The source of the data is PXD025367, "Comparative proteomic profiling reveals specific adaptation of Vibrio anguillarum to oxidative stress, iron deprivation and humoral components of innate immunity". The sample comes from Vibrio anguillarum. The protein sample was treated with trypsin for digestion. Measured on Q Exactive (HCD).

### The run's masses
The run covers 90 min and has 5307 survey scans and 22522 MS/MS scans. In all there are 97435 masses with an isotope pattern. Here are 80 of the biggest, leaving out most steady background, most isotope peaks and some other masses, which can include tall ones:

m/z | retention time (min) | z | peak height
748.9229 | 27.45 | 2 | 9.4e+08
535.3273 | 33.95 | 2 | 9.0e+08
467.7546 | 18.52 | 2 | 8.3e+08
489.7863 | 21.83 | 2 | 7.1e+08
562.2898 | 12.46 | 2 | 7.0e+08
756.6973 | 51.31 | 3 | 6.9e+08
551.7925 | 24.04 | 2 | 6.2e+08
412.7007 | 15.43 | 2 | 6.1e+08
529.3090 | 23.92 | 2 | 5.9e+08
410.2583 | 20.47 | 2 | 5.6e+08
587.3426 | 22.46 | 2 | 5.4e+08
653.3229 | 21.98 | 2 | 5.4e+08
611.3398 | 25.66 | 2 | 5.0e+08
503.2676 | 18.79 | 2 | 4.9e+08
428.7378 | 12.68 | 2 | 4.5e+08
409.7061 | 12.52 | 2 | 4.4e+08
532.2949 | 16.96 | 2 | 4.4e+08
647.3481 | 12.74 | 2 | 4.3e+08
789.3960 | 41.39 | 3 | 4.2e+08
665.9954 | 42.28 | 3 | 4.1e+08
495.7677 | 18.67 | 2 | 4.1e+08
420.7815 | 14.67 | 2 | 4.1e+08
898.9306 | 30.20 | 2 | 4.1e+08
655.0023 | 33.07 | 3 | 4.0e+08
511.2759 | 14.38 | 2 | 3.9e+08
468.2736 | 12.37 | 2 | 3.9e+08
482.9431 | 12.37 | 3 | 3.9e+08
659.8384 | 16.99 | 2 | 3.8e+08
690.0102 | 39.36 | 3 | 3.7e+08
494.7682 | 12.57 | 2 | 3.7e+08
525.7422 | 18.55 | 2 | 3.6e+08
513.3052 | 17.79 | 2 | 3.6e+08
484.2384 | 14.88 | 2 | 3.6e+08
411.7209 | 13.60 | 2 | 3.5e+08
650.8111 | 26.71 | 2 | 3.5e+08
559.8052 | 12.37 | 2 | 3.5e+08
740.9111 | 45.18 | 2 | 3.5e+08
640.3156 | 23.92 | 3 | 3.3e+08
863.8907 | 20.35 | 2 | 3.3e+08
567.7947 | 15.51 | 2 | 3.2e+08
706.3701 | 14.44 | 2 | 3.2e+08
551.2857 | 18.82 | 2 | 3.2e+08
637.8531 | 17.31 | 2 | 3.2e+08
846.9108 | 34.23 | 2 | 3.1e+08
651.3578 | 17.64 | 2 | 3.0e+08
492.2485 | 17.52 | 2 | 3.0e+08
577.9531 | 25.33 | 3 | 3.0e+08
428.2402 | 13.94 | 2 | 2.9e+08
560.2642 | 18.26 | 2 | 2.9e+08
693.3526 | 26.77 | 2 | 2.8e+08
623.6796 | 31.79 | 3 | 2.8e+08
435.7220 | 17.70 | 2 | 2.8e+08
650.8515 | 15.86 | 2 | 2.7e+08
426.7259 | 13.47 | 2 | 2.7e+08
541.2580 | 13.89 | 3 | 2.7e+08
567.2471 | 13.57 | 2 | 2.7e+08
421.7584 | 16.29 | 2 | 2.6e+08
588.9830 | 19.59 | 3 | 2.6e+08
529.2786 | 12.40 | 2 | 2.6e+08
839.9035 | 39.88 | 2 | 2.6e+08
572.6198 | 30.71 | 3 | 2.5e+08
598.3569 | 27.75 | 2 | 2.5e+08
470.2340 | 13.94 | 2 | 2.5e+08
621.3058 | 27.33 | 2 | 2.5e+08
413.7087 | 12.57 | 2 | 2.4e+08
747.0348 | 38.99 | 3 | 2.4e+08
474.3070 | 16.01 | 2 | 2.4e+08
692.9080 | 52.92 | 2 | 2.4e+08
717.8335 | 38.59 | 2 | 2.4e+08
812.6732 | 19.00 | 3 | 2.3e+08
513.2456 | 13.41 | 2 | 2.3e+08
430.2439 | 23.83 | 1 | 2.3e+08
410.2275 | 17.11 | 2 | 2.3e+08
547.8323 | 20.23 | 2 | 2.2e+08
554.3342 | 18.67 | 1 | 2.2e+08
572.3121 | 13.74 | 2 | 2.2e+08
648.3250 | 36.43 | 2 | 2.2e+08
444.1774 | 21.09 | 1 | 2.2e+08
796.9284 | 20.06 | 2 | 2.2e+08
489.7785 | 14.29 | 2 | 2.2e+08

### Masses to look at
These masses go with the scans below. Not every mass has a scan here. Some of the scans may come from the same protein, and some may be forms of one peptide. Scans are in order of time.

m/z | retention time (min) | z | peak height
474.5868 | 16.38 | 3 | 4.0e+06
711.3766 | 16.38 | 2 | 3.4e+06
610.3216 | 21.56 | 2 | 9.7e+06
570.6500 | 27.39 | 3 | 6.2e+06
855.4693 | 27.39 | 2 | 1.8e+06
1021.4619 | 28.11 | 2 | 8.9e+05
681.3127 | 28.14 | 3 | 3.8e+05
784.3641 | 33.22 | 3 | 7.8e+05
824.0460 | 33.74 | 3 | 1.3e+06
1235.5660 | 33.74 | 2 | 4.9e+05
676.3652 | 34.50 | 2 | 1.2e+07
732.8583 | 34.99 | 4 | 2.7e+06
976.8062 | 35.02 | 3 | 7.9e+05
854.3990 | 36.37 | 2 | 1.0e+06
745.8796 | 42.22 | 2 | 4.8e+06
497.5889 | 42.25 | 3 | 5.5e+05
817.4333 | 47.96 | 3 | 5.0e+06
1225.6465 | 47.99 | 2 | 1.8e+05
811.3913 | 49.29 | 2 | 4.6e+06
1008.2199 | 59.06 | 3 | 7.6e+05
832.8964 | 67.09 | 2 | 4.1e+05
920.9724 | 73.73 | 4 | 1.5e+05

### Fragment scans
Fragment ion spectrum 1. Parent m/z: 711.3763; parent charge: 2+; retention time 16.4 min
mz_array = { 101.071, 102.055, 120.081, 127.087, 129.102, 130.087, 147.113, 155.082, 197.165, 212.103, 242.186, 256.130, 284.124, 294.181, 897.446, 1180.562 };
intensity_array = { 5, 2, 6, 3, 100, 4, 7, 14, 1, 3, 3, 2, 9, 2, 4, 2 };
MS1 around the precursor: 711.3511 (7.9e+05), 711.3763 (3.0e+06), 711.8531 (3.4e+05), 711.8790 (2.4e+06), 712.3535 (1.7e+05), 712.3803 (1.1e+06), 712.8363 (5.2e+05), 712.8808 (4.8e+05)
Peptide call: IKPGEPNSGFTFK, probability 90%
From: Elongation factor G (fusA, A0A191W5W9)
Peak annotations: 147.113: y1, 294.181: y2, 897.446: y8, 1180.562: y11, 242.186: b2, 129.102: y1-H2O, 130.087: y1-NH3, 102.055: immonium E, 120.081: immonium F

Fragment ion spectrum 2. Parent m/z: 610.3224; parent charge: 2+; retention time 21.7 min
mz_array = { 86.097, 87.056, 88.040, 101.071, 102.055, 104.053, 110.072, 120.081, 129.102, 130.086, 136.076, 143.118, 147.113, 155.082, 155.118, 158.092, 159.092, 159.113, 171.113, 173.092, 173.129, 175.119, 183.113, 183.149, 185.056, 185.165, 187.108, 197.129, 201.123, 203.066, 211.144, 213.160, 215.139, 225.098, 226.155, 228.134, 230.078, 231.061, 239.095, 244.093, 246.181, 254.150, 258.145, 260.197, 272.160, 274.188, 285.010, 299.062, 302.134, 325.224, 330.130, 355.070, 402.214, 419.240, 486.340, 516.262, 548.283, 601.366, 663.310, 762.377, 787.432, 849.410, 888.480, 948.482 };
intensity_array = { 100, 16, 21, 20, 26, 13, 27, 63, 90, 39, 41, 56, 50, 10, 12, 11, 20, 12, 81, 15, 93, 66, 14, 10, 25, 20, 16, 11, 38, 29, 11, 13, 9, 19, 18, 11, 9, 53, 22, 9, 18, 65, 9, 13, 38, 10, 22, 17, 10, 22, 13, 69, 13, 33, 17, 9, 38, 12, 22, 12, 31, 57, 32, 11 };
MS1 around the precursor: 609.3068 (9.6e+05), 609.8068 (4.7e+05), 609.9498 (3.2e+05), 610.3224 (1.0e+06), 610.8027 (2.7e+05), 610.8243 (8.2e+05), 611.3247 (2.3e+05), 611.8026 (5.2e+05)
Peptide call: VATVSVDEPFR, probability 99%
From: Elongation factor G (fusA, A0A191W5W9)
Peak annotations: 175.119: y1, 419.240: y3, 548.283: y4, 663.310: y5, 762.377: y6, 849.410: y7, 948.482: y8, 171.113: b2, 272.160: b3, 158.092: y1-NH3, 402.214: y3-NH3, 516.262: y9-H2O++, 254.150: b3-H2O, 143.118: a2, 302.134: int SVD, 88.040: immonium D, 102.055: immonium E, 120.081: immonium F

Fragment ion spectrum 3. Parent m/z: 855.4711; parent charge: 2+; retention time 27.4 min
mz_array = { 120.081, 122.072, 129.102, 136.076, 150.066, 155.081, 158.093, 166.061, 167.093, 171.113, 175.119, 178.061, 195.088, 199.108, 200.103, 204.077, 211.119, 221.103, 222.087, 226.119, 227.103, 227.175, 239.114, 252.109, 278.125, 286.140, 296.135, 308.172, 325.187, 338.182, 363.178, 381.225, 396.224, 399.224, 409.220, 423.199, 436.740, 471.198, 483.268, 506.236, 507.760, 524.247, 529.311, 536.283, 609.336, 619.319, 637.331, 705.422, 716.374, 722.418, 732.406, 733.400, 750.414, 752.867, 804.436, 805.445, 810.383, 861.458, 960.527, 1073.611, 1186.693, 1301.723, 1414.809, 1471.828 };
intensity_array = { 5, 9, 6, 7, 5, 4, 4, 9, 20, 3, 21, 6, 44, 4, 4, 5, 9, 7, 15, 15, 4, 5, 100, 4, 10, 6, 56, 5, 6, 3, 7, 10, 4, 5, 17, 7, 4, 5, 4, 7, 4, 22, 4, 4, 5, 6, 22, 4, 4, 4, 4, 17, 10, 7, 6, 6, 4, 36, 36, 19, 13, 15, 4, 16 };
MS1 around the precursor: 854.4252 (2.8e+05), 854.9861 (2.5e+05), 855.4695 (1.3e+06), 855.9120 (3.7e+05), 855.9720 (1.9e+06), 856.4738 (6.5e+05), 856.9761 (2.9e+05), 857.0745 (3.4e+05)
Peptide call: THGIDLIVGAPQVAYR, probability 99%
From: Elongation factor G (fusA, A0A191W5W9)
Peak annotations: 175.119: y1, 338.182: y2, 733.400: y6, 804.436: y7, 861.458: y8, 960.527: y9, 1073.611: y10, 1186.693: y11, 1414.809: y13, 1471.828: y14, 239.114: b2, 296.135: b3, 409.220: b4, 524.247: b5, 637.331: b6, 750.414: b7, 1301.723: b13, 158.093: y1-NH3, 716.374: y6-NH3, 221.103: b2-H2O, 278.125: b3-H2O, 506.236: b5-H2O, 619.319: b6-H2O, 732.406: b7-H2O, 211.119: a2, 381.225: a4, 609.336: a6, 722.418: a7, 167.093: int HG-CO, 171.113: int GI, 195.088: int HG, 226.119: int PQ, 227.175: int LI, 286.140: int GID, 308.172: int HGI, 325.187: int PQV, 396.224: int APQV, 399.224: int GIDL, 423.199: int HGID, 136.076: immonium Y

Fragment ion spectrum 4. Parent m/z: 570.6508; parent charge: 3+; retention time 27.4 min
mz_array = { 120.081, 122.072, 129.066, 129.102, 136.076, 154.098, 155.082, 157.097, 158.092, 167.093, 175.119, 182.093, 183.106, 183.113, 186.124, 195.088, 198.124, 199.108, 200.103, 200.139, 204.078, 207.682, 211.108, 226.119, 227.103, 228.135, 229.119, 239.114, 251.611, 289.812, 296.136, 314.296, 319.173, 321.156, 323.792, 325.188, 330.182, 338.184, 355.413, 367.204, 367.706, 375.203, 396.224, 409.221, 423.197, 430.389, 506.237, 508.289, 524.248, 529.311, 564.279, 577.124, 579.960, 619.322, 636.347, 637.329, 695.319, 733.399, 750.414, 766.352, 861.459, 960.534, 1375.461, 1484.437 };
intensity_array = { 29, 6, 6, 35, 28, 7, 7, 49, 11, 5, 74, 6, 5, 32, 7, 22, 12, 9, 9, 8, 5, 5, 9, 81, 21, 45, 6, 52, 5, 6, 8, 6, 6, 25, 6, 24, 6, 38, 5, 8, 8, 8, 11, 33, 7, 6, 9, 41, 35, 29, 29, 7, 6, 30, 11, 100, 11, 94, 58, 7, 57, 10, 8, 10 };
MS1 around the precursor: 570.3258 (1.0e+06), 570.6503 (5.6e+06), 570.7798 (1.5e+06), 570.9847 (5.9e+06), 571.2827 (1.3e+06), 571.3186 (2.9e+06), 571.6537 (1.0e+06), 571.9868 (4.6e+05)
Same neutral mass as scan 3, at another charge and at about the same time. The peaks in common include scan 3's b5, b6, b7, y1, y2, y6, y8 and y9.
Peptide call: THGIDLIVGAPQVAYR, probability 99%
From: Elongation factor G (fusA, A0A191W5W9)
Peak annotations: 175.119: y1, 338.184: y2, 508.289: y4, 636.347: y5, 733.399: y6, 367.204: y6++, 861.459: y8, 960.534: y9, 239.114: b2, 296.136: b3, 409.221: b4, 524.248: b5, 637.329: b6, 319.173: b6++, 750.414: b7, 158.092: y1-NH3, 321.156: y2-NH3, 506.237: b5-H2O, 619.322: b6-H2O, 129.066: int GA, 129.102: int VG-CO, 157.097: int VG, 167.093: int HG-CO, 195.088: int HG, 198.124: int PQ-CO, 226.119: int PQ, 229.119: int ID, 325.188: int PQV, 396.224: int APQV, 423.197: int HGID, 136.076: immonium Y
Probably mixed in: LNFAMPEYR, 2+, precursor 570.78. Ions: 228.135: b2, 375.203: b3, 564.279: y4, 695.319: y5, 766.352: y6

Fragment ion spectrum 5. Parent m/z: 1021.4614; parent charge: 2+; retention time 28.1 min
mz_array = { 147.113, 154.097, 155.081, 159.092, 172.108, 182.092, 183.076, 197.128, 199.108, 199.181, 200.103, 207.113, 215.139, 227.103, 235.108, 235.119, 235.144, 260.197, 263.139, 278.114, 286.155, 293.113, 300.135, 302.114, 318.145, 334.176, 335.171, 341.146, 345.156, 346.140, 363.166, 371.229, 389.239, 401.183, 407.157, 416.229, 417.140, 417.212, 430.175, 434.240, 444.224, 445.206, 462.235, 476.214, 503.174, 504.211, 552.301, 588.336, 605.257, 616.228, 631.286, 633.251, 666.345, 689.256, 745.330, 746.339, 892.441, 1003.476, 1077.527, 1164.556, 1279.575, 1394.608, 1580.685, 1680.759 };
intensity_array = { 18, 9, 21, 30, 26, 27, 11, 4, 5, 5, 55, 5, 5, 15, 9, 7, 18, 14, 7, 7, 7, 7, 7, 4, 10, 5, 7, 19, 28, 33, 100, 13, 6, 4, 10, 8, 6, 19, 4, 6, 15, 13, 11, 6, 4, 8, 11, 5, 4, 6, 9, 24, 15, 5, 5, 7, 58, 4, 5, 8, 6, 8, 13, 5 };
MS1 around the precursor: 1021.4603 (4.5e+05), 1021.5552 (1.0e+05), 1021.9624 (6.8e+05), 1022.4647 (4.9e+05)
Peptide call: QAYVWDDSGQPENYEIK, probability 99%
From: Elongation factor G (fusA, A0A191W5W9)
Peak annotations: 147.113: y1, 260.197: y2, 389.239: y3, 552.301: y4, 666.345: y5, 892.441: y7, 1077.527: y9, 1164.556: y10, 1279.575: y11, 1394.608: y12, 1580.685: y13, 200.103: b2, 363.166: b3, 462.235: b4, 371.229: y3-H2O, 1003.476: y8-NH3, 182.092: b2-H2O, 183.076: b2-NH3, 345.156: b3-H2O, 346.140: b3-NH3, 444.224: b4-H2O, 445.206: b4-NH3, 631.286: b5-NH3, 745.330: b6-H2O, 172.108: a2, 335.171: a3, 434.240: a4, 199.108: int PE-CO, 207.113: int AY-CO, 227.103: int PE, 235.108: int AY, 235.144: int YV-CO, 263.139: int YV, 278.114: int NY, 286.155: int VW, 293.113: int YE, 302.114: int WD, 334.176: int AYV, 341.146: int PEN, 401.183: int VWD, 407.157: int ENY, 417.140: int WDD, 504.211: int PENY, 633.251: int PENYE, 746.339: int PENYEI, 159.092: immonium W

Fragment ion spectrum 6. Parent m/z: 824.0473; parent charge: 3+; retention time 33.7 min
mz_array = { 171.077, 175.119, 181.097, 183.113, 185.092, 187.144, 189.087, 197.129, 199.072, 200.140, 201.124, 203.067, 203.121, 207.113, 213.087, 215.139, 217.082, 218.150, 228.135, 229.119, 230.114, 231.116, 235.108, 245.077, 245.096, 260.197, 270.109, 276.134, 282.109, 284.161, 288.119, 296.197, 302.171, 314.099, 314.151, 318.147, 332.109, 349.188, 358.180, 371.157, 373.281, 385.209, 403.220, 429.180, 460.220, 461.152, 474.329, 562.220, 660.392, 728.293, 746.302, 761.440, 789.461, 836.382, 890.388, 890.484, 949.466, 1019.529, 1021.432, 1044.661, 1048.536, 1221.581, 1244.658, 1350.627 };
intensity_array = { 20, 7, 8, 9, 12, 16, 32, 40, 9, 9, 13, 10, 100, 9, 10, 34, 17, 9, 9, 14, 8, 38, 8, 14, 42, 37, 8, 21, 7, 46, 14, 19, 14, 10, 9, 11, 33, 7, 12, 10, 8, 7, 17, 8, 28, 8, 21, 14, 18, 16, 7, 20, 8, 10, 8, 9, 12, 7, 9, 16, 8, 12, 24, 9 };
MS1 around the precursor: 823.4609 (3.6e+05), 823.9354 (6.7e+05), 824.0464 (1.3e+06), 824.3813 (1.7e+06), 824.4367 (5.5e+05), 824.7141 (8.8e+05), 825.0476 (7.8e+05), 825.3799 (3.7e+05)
Peptide call: MVSEDPSFQVESDEETGETILK, probability 99%
From: Elongation factor G (fusA, A0A191W5W9)
Peak annotations: 260.197: y2, 373.281: y3, 187.144: y3++, 474.329: y4, 660.392: y6, 761.440: y7, 890.484: y8, 1019.529: y9, 1221.581: y11, 1350.627: y12, 231.116: b2, 318.147: b3, 562.220: b5, 746.302: b7, 1021.432: b9, 429.180: b4-H2O, 728.293: b7-H2O, 203.121: a2, 270.109: int ETG-H2O, 288.119: int ETG, 314.099: int SED-H2O, 332.109: int SED, 460.220: int PSFQ, 461.152: int ESDE
Probably mixed in: STLTPVVISNMDEIK, 2+, precursor 823.94. Ions: 189.087: b2, 302.171: b3, 403.220: b4, 836.382: y7, 949.466: y8, 1048.536: y9, 1244.658: y11

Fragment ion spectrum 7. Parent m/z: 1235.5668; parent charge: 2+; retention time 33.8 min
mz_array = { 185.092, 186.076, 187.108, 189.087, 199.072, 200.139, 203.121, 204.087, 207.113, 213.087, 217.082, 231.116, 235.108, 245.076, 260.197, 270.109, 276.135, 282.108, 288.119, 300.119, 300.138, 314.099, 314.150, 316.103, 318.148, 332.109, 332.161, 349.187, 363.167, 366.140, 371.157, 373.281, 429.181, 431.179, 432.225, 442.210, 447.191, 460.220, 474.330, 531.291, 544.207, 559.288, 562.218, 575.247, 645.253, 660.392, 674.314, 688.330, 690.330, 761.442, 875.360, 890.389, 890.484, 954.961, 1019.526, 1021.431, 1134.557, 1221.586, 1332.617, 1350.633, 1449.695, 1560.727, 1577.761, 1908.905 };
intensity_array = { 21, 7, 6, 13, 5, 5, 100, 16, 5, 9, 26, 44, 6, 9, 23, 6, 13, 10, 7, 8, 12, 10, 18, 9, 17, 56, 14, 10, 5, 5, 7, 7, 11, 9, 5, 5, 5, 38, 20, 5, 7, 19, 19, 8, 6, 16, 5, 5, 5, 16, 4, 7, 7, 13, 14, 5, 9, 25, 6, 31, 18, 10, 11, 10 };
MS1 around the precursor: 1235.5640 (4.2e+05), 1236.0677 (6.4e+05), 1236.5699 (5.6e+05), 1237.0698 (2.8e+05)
Same neutral mass as scan 6, at another charge and at about the same time. The peaks in common include that scan's y3, y4, y6, y7, y8, y9, y11 and y12.
Peptide call: MVSEDPSFQVESDEETGETILK, probability 99%
From: Elongation factor G (fusA, A0A191W5W9)
Peak annotations: 260.197: y2, 373.281: y3, 474.330: y4, 660.392: y6, 761.442: y7, 890.484: y8, 1019.526: y9, 1134.557: y10, 1221.586: y11, 1350.633: y12, 1449.695: y13, 1577.761: y14, 1908.905: y17, 954.961: y17++, 231.116: b2, 318.148: b3, 447.191: b4, 562.218: b5, 1021.431: b9, 1332.617: y12-H2O, 1560.727: y14-NH3, 300.138: b3-H2O, 429.181: b4-H2O, 544.207: b5-H2O, 875.360: b8-H2O, 203.121: a2, 185.092: int PS, 187.108: int VS, 189.087: int SE-CO, 199.072: int SE-H2O, 207.113: int SF-CO, 213.087: int DP, 217.082: int SE, 235.108: int SF, 245.076: int ED, 270.109: int ETG-H2O, 276.135: int FQ, 282.108: int DPS-H2O, 288.119: int ETG, 300.119: int DPS, 314.099: int SED-H2O, 314.150: int PSF-H2O, 332.109: int SED, 332.161: int PSF, 363.167: int SFQ, 431.179: int VSED, 460.220: int PSFQ, 559.288: int PSFQV, 688.330: int PSFQVE

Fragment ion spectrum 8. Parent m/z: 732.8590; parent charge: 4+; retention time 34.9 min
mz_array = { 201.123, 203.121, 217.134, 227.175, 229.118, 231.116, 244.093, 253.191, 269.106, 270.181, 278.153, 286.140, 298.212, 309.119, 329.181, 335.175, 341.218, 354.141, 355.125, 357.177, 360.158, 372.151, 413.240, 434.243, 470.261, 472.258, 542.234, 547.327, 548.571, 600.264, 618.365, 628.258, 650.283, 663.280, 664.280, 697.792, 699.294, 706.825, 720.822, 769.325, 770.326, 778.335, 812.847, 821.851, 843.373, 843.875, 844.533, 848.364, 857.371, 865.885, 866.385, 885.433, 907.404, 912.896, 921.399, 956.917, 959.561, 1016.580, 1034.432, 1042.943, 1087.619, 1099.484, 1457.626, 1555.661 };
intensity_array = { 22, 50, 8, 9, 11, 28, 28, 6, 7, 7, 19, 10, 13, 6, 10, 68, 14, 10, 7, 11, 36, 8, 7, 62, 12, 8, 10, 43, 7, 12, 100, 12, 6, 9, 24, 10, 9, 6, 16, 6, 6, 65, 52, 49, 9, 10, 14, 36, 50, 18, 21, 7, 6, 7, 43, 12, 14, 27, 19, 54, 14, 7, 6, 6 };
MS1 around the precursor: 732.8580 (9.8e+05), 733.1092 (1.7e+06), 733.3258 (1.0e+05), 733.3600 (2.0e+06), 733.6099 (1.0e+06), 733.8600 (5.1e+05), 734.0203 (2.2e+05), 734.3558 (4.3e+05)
Peptide call: MVEMHANDRNELDSAQAGDIIAIVGMK, probability 99%
From: Elongation factor G (fusA, A0A191W5W9)
Peak annotations: 278.153: y2, 335.175: y3, 434.243: y4, 547.327: y5, 618.365: y6, 844.533: y8, 959.561: y9, 1016.580: y10, 1087.619: y11, 231.116: b2, 360.158: b3, 628.258: b5, 699.294: b6, 664.280: b11++, 720.822: b12++, 1555.661: b13, 778.335: b13++, 821.851: b14++, 857.371: b15++, 921.399: b16++, 956.917: b17++, 1042.943: b19++, 1099.484: b20++, 769.325: b13-H2O++, 812.847: b14-H2O++, 848.364: b15-H2O++, 1034.432: b19-NH3++, 203.121: a2, 600.264: a5, 201.123: int VE-CO, 227.175: int II, 229.118: int VE, 244.093: int NE, 269.106: int MH, 270.181: int IVG, 286.140: int GDI, 298.212: int IIA, 341.218: int AIVG, 357.177: int NEL, 372.151: int QAGD, 413.240: int DIIA

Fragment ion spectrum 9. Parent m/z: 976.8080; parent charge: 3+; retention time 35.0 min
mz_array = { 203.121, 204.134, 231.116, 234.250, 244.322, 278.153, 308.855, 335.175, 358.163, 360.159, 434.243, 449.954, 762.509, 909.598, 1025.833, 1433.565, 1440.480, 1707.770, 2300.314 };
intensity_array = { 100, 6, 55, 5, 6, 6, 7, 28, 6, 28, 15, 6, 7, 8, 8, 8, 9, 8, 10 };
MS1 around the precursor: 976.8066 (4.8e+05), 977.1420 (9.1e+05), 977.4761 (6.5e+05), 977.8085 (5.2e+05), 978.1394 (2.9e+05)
Same neutral mass as scan 8, at another charge and at about the same time. Recurring here: that scan's b2, b3, y2, y3 and y4.
Peptide call: MVEMHANDRNELDSAQAGDIIAIVGMK, probability 60%
From: Elongation factor G (fusA, A0A191W5W9), if the peptide is right
Peak annotations: 278.153: y2, 335.175: y3, 434.243: y4, 231.116: b2, 360.159: b3, 203.121: a2, 358.163: int ELD

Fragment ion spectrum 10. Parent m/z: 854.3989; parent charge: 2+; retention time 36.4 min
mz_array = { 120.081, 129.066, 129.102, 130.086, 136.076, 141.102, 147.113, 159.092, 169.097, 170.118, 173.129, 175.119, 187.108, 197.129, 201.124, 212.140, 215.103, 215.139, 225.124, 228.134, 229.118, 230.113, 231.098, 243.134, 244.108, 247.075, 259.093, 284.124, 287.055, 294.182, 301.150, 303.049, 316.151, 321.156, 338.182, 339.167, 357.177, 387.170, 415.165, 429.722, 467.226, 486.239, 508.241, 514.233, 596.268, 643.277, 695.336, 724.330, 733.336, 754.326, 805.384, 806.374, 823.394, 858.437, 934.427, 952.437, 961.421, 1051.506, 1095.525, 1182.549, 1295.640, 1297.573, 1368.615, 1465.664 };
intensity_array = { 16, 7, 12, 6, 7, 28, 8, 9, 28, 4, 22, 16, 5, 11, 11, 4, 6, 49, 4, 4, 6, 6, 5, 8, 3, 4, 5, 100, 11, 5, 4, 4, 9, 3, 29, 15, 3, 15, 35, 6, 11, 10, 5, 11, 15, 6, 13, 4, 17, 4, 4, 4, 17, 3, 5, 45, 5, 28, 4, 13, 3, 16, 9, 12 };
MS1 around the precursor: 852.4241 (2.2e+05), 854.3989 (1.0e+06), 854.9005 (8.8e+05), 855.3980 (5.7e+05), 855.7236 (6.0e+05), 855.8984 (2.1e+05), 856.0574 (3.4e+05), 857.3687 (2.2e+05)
Peptide call: EIPADMVEQVEEYR, probability 99%
From: Elongation factor G (fusA, A0A191W5W9)
Peak annotations: 175.119: y1, 338.182: y2, 467.226: y3, 596.268: y4, 695.336: y5, 823.394: y6, 952.437: y7, 1051.506: y8, 1182.549: y9, 1297.573: y10, 1368.615: y11, 1465.664: y12, 733.336: y12++, 243.134: b2, 321.156: y2-NH3, 805.384: y6-H2O, 806.374: y6-NH3, 934.427: y7-H2O, 724.330: y12-H2O++, 225.124: b2-H2O, 508.241: b5-H2O, 215.139: a2, 141.102: int PA-CO, 169.097: int PA, 201.124: int VE-CO, 228.134: int QV, 229.118: int VE, 231.098: int EE-CO, 247.075: int DM, 259.093: int EE, 284.124: int PAD, 339.167: int VEQ-H2O, 357.177: int VEQ, 415.165: int PADM, 514.233: int PADMV, 643.277: int PADMVE, 136.076: immonium Y

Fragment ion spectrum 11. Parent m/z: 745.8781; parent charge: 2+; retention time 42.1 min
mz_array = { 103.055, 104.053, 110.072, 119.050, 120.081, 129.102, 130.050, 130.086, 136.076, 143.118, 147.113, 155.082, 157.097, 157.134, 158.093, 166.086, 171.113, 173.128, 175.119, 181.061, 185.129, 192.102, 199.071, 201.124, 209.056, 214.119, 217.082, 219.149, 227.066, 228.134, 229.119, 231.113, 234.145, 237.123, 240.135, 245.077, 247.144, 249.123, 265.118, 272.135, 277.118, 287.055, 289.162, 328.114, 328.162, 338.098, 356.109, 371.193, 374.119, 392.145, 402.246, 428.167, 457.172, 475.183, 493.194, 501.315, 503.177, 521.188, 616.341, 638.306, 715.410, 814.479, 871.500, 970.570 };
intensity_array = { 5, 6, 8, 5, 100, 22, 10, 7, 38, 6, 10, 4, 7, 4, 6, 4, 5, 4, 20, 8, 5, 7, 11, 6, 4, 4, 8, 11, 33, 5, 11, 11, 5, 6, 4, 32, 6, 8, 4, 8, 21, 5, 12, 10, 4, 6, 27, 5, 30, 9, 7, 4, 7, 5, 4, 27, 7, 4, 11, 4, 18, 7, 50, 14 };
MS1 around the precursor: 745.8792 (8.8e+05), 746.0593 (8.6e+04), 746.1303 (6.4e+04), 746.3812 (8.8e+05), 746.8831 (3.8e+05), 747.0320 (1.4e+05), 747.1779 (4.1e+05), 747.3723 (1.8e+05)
Peptide call: EDEFVGVVDVLNR, probability 99%
From: Elongation factor G (fusA, A0A191W5W9)
Peak annotations: 175.119: y1, 289.162: y2, 402.246: y3, 501.315: y4, 616.341: y5, 715.410: y6, 814.479: y7, 871.500: y8, 970.570: y9, 245.077: b2, 374.119: b3, 521.188: b4, 158.093: y1-NH3, 272.135: y2-NH3, 227.066: b2-H2O, 356.109: b3-H2O, 503.177: b4-H2O, 217.082: a2, 493.194: a4, 129.102: int VG-CO, 157.097: int VG, 219.149: int FV-CO, 228.134: int LN, 247.144: int FV, 249.123: int EF-CO, 277.118: int EF, 371.193: int GVVD, 392.145: int DEF, 120.081: immonium F

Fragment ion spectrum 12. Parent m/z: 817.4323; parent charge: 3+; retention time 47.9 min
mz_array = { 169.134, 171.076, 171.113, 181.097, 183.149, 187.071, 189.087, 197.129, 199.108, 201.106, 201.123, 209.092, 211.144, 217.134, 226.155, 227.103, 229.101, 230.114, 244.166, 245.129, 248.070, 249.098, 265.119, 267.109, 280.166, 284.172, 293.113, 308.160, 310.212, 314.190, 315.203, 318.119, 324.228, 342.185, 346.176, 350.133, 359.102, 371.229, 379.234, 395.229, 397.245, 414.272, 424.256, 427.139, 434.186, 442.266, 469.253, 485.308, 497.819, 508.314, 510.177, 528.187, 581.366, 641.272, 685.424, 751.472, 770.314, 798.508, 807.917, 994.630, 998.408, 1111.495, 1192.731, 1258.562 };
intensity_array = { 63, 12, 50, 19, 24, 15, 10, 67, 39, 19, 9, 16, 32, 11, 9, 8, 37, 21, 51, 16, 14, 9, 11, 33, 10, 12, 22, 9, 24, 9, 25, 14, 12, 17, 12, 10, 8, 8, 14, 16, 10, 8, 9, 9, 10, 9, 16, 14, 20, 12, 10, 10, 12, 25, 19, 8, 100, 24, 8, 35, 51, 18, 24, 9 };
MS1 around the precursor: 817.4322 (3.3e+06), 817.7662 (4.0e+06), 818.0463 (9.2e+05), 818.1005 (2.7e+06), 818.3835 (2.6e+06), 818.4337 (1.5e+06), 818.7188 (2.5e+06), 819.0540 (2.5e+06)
Peptide call: HEC[Carbamidomethyl]TLEPMIFPTPVISIAVAPK, probability 99%
From: Elongation factor G (fusA, A0A191W5W9)
Peak annotations: 244.166: y2, 315.203: y3, 414.272: y4, 485.308: y5, 685.424: y7, 798.508: y8, 994.630: y10, 497.819: y10++, 1192.731: y12, 267.109: b2, 427.139: b3, 528.187: b4, 641.272: b5, 770.314: b6, 434.186: b7++, 998.408: b8, 1111.495: b9, 1258.562: b10, 226.155: y2-H2O, 397.245: y4-NH3, 581.366: y6-NH3, 249.098: b2-H2O, 510.177: b4-H2O, 169.134: int PV-CO, 171.113: int AV, 181.097: int PT-H2O, 197.129: int PV, 199.108: int PT, 201.106: int PM-CO, 201.123: int IS, 209.092: int EP-H2O, 217.134: int FP-CO, 227.103: int EP, 229.101: int PM, 245.129: int FP, 310.212: int PVI, 342.185: int PMI, 346.176: int FPT, 371.229: int SIAV, 395.229: int PTPV, 508.314: int PTPVI

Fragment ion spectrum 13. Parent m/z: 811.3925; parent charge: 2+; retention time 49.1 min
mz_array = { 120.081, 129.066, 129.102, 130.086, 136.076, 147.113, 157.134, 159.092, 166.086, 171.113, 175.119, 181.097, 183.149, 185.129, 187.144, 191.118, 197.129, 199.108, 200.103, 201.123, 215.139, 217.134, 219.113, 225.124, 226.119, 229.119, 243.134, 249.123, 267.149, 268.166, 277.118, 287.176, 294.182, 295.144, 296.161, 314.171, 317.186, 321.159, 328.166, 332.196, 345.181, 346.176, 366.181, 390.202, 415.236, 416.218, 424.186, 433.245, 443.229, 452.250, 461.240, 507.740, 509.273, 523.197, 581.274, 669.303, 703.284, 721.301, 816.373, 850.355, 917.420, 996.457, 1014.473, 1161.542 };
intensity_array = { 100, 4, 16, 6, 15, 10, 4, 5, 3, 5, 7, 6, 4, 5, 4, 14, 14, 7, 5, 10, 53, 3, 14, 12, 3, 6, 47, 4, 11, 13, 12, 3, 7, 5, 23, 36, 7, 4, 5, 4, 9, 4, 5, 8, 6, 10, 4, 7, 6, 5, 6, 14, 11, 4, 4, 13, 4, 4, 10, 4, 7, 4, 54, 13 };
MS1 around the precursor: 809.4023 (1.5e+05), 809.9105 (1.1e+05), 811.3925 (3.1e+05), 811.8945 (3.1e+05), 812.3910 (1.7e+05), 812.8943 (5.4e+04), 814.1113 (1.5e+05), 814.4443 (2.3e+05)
Peptide call: ELAFFPTFC[Carbamidomethyl]GSAFK, probability 99%
From: Elongation factor G (fusA, A0A191W5W9)
Peak annotations: 147.113: y1, 294.182: y2, 452.250: y4, 509.273: y5, 669.303: y6, 816.373: y7, 917.420: y8, 1014.473: y9, 507.740: y9++, 1161.542: y10, 581.274: y10++, 243.134: b2, 314.171: b3, 461.240: b4, 129.102: y1-H2O, 130.086: y1-NH3, 996.457: y9-H2O, 225.124: b2-H2O, 296.161: b3-H2O, 443.229: b4-H2O, 215.139: a2, 433.245: a4, 157.134: int LA-CO, 171.113: int PT-CO, 181.097: int PT-H2O, 185.129: int LA, 191.118: int AF-CO, 199.108: int PT, 219.113: int AF, 249.123: int TF, 267.149: int FF-CO, 295.144: int FF, 328.166: int FPT-H2O, 332.196: int LAF, 346.176: int FPT, 366.181: int AFF, 120.081: immonium F

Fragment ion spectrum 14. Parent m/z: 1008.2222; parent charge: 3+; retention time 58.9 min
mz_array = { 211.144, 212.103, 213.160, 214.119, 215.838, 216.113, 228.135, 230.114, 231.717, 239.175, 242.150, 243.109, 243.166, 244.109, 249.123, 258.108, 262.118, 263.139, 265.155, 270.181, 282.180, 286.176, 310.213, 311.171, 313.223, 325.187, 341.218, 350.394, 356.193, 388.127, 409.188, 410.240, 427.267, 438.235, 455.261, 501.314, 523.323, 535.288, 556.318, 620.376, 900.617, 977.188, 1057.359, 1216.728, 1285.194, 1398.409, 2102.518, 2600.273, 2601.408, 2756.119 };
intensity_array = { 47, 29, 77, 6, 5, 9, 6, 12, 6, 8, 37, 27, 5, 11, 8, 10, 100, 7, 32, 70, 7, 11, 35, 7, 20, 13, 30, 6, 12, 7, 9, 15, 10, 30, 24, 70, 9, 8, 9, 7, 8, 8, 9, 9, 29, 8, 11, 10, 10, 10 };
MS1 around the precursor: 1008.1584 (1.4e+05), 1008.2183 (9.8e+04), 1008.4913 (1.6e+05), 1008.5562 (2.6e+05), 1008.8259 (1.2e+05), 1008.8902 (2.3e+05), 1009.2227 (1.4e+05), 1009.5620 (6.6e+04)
Peptide call: VLGANPLVMTLPIGREDEFVGVVDVLNR, probability 60%
From: Elongation factor G (fusA, A0A191W5W9), if the peptide is right
Peak annotations: 501.314: y4, 213.160: b2, 270.181: b3, 341.218: b4, 455.261: b5, 438.235: b5-NH3, 535.288: b6-NH3, 313.223: a4, 427.267: a5, 242.150: int LGA, 243.109: int GAN, 310.213: int PLV, 325.187: int NPL, 356.193: int LGAN

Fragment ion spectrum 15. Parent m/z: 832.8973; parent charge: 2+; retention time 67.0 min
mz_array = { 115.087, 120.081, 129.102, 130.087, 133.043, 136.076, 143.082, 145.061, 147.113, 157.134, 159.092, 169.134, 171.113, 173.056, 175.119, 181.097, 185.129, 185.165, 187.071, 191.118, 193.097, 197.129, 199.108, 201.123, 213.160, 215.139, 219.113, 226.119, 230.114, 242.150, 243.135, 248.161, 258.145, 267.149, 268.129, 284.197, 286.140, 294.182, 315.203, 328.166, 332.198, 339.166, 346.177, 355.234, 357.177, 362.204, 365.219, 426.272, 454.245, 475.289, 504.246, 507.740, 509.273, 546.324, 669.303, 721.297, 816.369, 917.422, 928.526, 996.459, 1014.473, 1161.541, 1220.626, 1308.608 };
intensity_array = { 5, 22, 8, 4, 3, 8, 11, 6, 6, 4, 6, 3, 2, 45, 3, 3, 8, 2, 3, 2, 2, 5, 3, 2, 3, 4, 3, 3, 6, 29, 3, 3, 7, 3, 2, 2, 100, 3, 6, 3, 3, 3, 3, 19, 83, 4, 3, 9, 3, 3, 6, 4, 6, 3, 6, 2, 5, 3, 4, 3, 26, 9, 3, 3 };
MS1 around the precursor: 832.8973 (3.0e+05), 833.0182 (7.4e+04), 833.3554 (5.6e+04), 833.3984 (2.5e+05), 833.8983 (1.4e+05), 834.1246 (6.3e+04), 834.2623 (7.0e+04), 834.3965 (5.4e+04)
Compared with scan 13, the neutral mass is about 43.01 Da heavier. The peaks in common include that scan's y2, y5, y6, y7, y8, y9, y9++ and y10. Shifted by that mass: that scan's b2 to 286.140, b3 to 357.177, b4 to 504.246.
Peptide call: [Carbamyl]-ELAFFPTFC[Carbamidomethyl]GSAFK, probability 90%
From: Elongation factor G (fusA, A0A191W5W9)
Peak annotations: 147.113: y1, 294.182: y2, 365.219: y3, 509.273: y5, 669.303: y6, 816.369: y7, 917.422: y8, 1014.473: y9, 507.740: y9++, 1161.541: y10, 1308.608: y11, 173.056: b1, 286.140: b2, 357.177: b3, 504.246: b4, 129.102: y1-H2O, 130.087: y1-NH3, 996.459: y9-H2O, 268.129: b2-H2O, 339.166: b3-H2O, 145.061: a1, 258.145: a2, 157.134: int LA-CO, 171.113: int PT-CO, 181.097: int PT-H2O, 185.129: int LA, 191.118: int AF-CO, 199.108: int PT, 219.113: int AF, 328.166: int FPT-H2O, 332.198: int LAF, 346.177: int FPT, 120.081: immonium F, 133.043: immonium C(cam)

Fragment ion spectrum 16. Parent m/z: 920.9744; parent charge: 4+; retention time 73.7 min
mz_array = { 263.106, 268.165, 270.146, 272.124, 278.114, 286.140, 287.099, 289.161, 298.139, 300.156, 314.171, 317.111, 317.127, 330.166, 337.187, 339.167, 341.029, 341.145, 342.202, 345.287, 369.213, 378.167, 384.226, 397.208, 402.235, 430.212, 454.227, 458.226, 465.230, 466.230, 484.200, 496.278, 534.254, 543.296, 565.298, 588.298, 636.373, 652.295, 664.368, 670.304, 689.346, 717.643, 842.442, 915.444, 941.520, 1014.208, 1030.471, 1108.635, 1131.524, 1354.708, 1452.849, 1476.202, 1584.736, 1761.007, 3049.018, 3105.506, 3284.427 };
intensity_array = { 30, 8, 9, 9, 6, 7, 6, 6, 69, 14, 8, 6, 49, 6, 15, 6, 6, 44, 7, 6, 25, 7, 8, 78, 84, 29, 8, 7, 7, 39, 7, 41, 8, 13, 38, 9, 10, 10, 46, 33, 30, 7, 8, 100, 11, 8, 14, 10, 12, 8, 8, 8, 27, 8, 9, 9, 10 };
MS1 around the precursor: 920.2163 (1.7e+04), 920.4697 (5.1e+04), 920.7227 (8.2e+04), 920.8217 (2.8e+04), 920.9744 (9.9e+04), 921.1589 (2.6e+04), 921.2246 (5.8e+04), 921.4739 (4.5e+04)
Peptide call: GMQLLLDAVVDYLPAPAEVVPQDLTDPETGEPTGK via the M+2 peak, probability 90%
From: Elongation factor G (fusA, A0A191W5W9)
Peak annotations: 402.235: y4, 588.298: y6, 689.346: y7, 915.444: y9, 458.226: y9++, 1030.471: y10, 1131.524: y11, 1584.736: y15, 317.127: b3, 430.212: b4, 543.296: b5, 842.442: b8, 941.520: b9, 384.226: y4-H2O, 286.140: y6-NH3++, 298.139: int PAE, 300.156: int LDA, 314.171: int VVD, 330.166: int DLT, 337.187: int PAPA, 341.145: int PQD, 342.202: int LLD, 378.167: int VDY, 397.208: int PAEV, 454.227: int PQDL, 466.230: int PAPAE, 496.278: int PAEVV, 565.298: int PAPAEV, 670.304: int PQDLTD

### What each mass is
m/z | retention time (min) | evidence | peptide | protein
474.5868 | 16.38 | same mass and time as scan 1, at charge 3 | IKPGEPNSGFTFK | fusA
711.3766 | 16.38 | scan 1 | IKPGEPNSGFTFK | fusA
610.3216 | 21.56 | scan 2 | VATVSVDEPFR | fusA
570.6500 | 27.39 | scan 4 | THGIDLIVGAPQVAYR | fusA
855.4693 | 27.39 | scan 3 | THGIDLIVGAPQVAYR | fusA
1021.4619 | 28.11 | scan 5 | QAYVWDDSGQPENYEIK | fusA
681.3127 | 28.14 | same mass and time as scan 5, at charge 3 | QAYVWDDSGQPENYEIK | fusA
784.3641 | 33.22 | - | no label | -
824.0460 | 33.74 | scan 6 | MVSEDPSFQVESDEETGETILK | fusA
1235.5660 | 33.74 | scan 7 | MVSEDPSFQVESDEETGETILK | fusA
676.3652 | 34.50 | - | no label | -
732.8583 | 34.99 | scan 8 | MVEMHANDRNELDSAQAGDIIAIVGMK | fusA
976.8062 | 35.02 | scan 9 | MVEMHANDRNELDSAQAGDIIAIVGMK (uncertain) | fusA, if the peptide is right
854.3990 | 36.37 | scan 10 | EIPADMVEQVEEYR | fusA
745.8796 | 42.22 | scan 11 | EDEFVGVVDVLNR | fusA
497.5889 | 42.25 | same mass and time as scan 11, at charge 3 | EDEFVGVVDVLNR | fusA
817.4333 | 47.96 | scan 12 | HEC[Carbamidomethyl]TLEPMIFPTPVISIAVAPK | fusA
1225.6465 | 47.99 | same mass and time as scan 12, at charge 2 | HEC[Carbamidomethyl]TLEPMIFPTPVISIAVAPK | fusA
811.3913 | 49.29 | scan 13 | ELAFFPTFC[Carbamidomethyl]GSAFK | fusA
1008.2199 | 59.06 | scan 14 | VLGANPLVMTLPIGREDEFVGVVDVLNR (uncertain) | fusA, if the peptide is right
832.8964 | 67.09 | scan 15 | [Carbamyl]-ELAFFPTFC[Carbamidomethyl]GSAFK | fusA
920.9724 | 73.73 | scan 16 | GMQLLLDAVVDYLPAPAEVVPQDLTDPETGEPTGK via the M+2 peak | fusA

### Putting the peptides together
- Scans 1, 2, 3, 4, 5, 6, 7, 8, 10, 11, 12, 13, 15 and 16: 11 peptides of Elongation factor G (fusA, A0A191W5W9). These scans cover residues 166-209, 248-261, 264-309, 353-379, 392-413, 428-449, 466-481 and 511-523 of its 697 residues. Scans 9 and 14 may belong here too.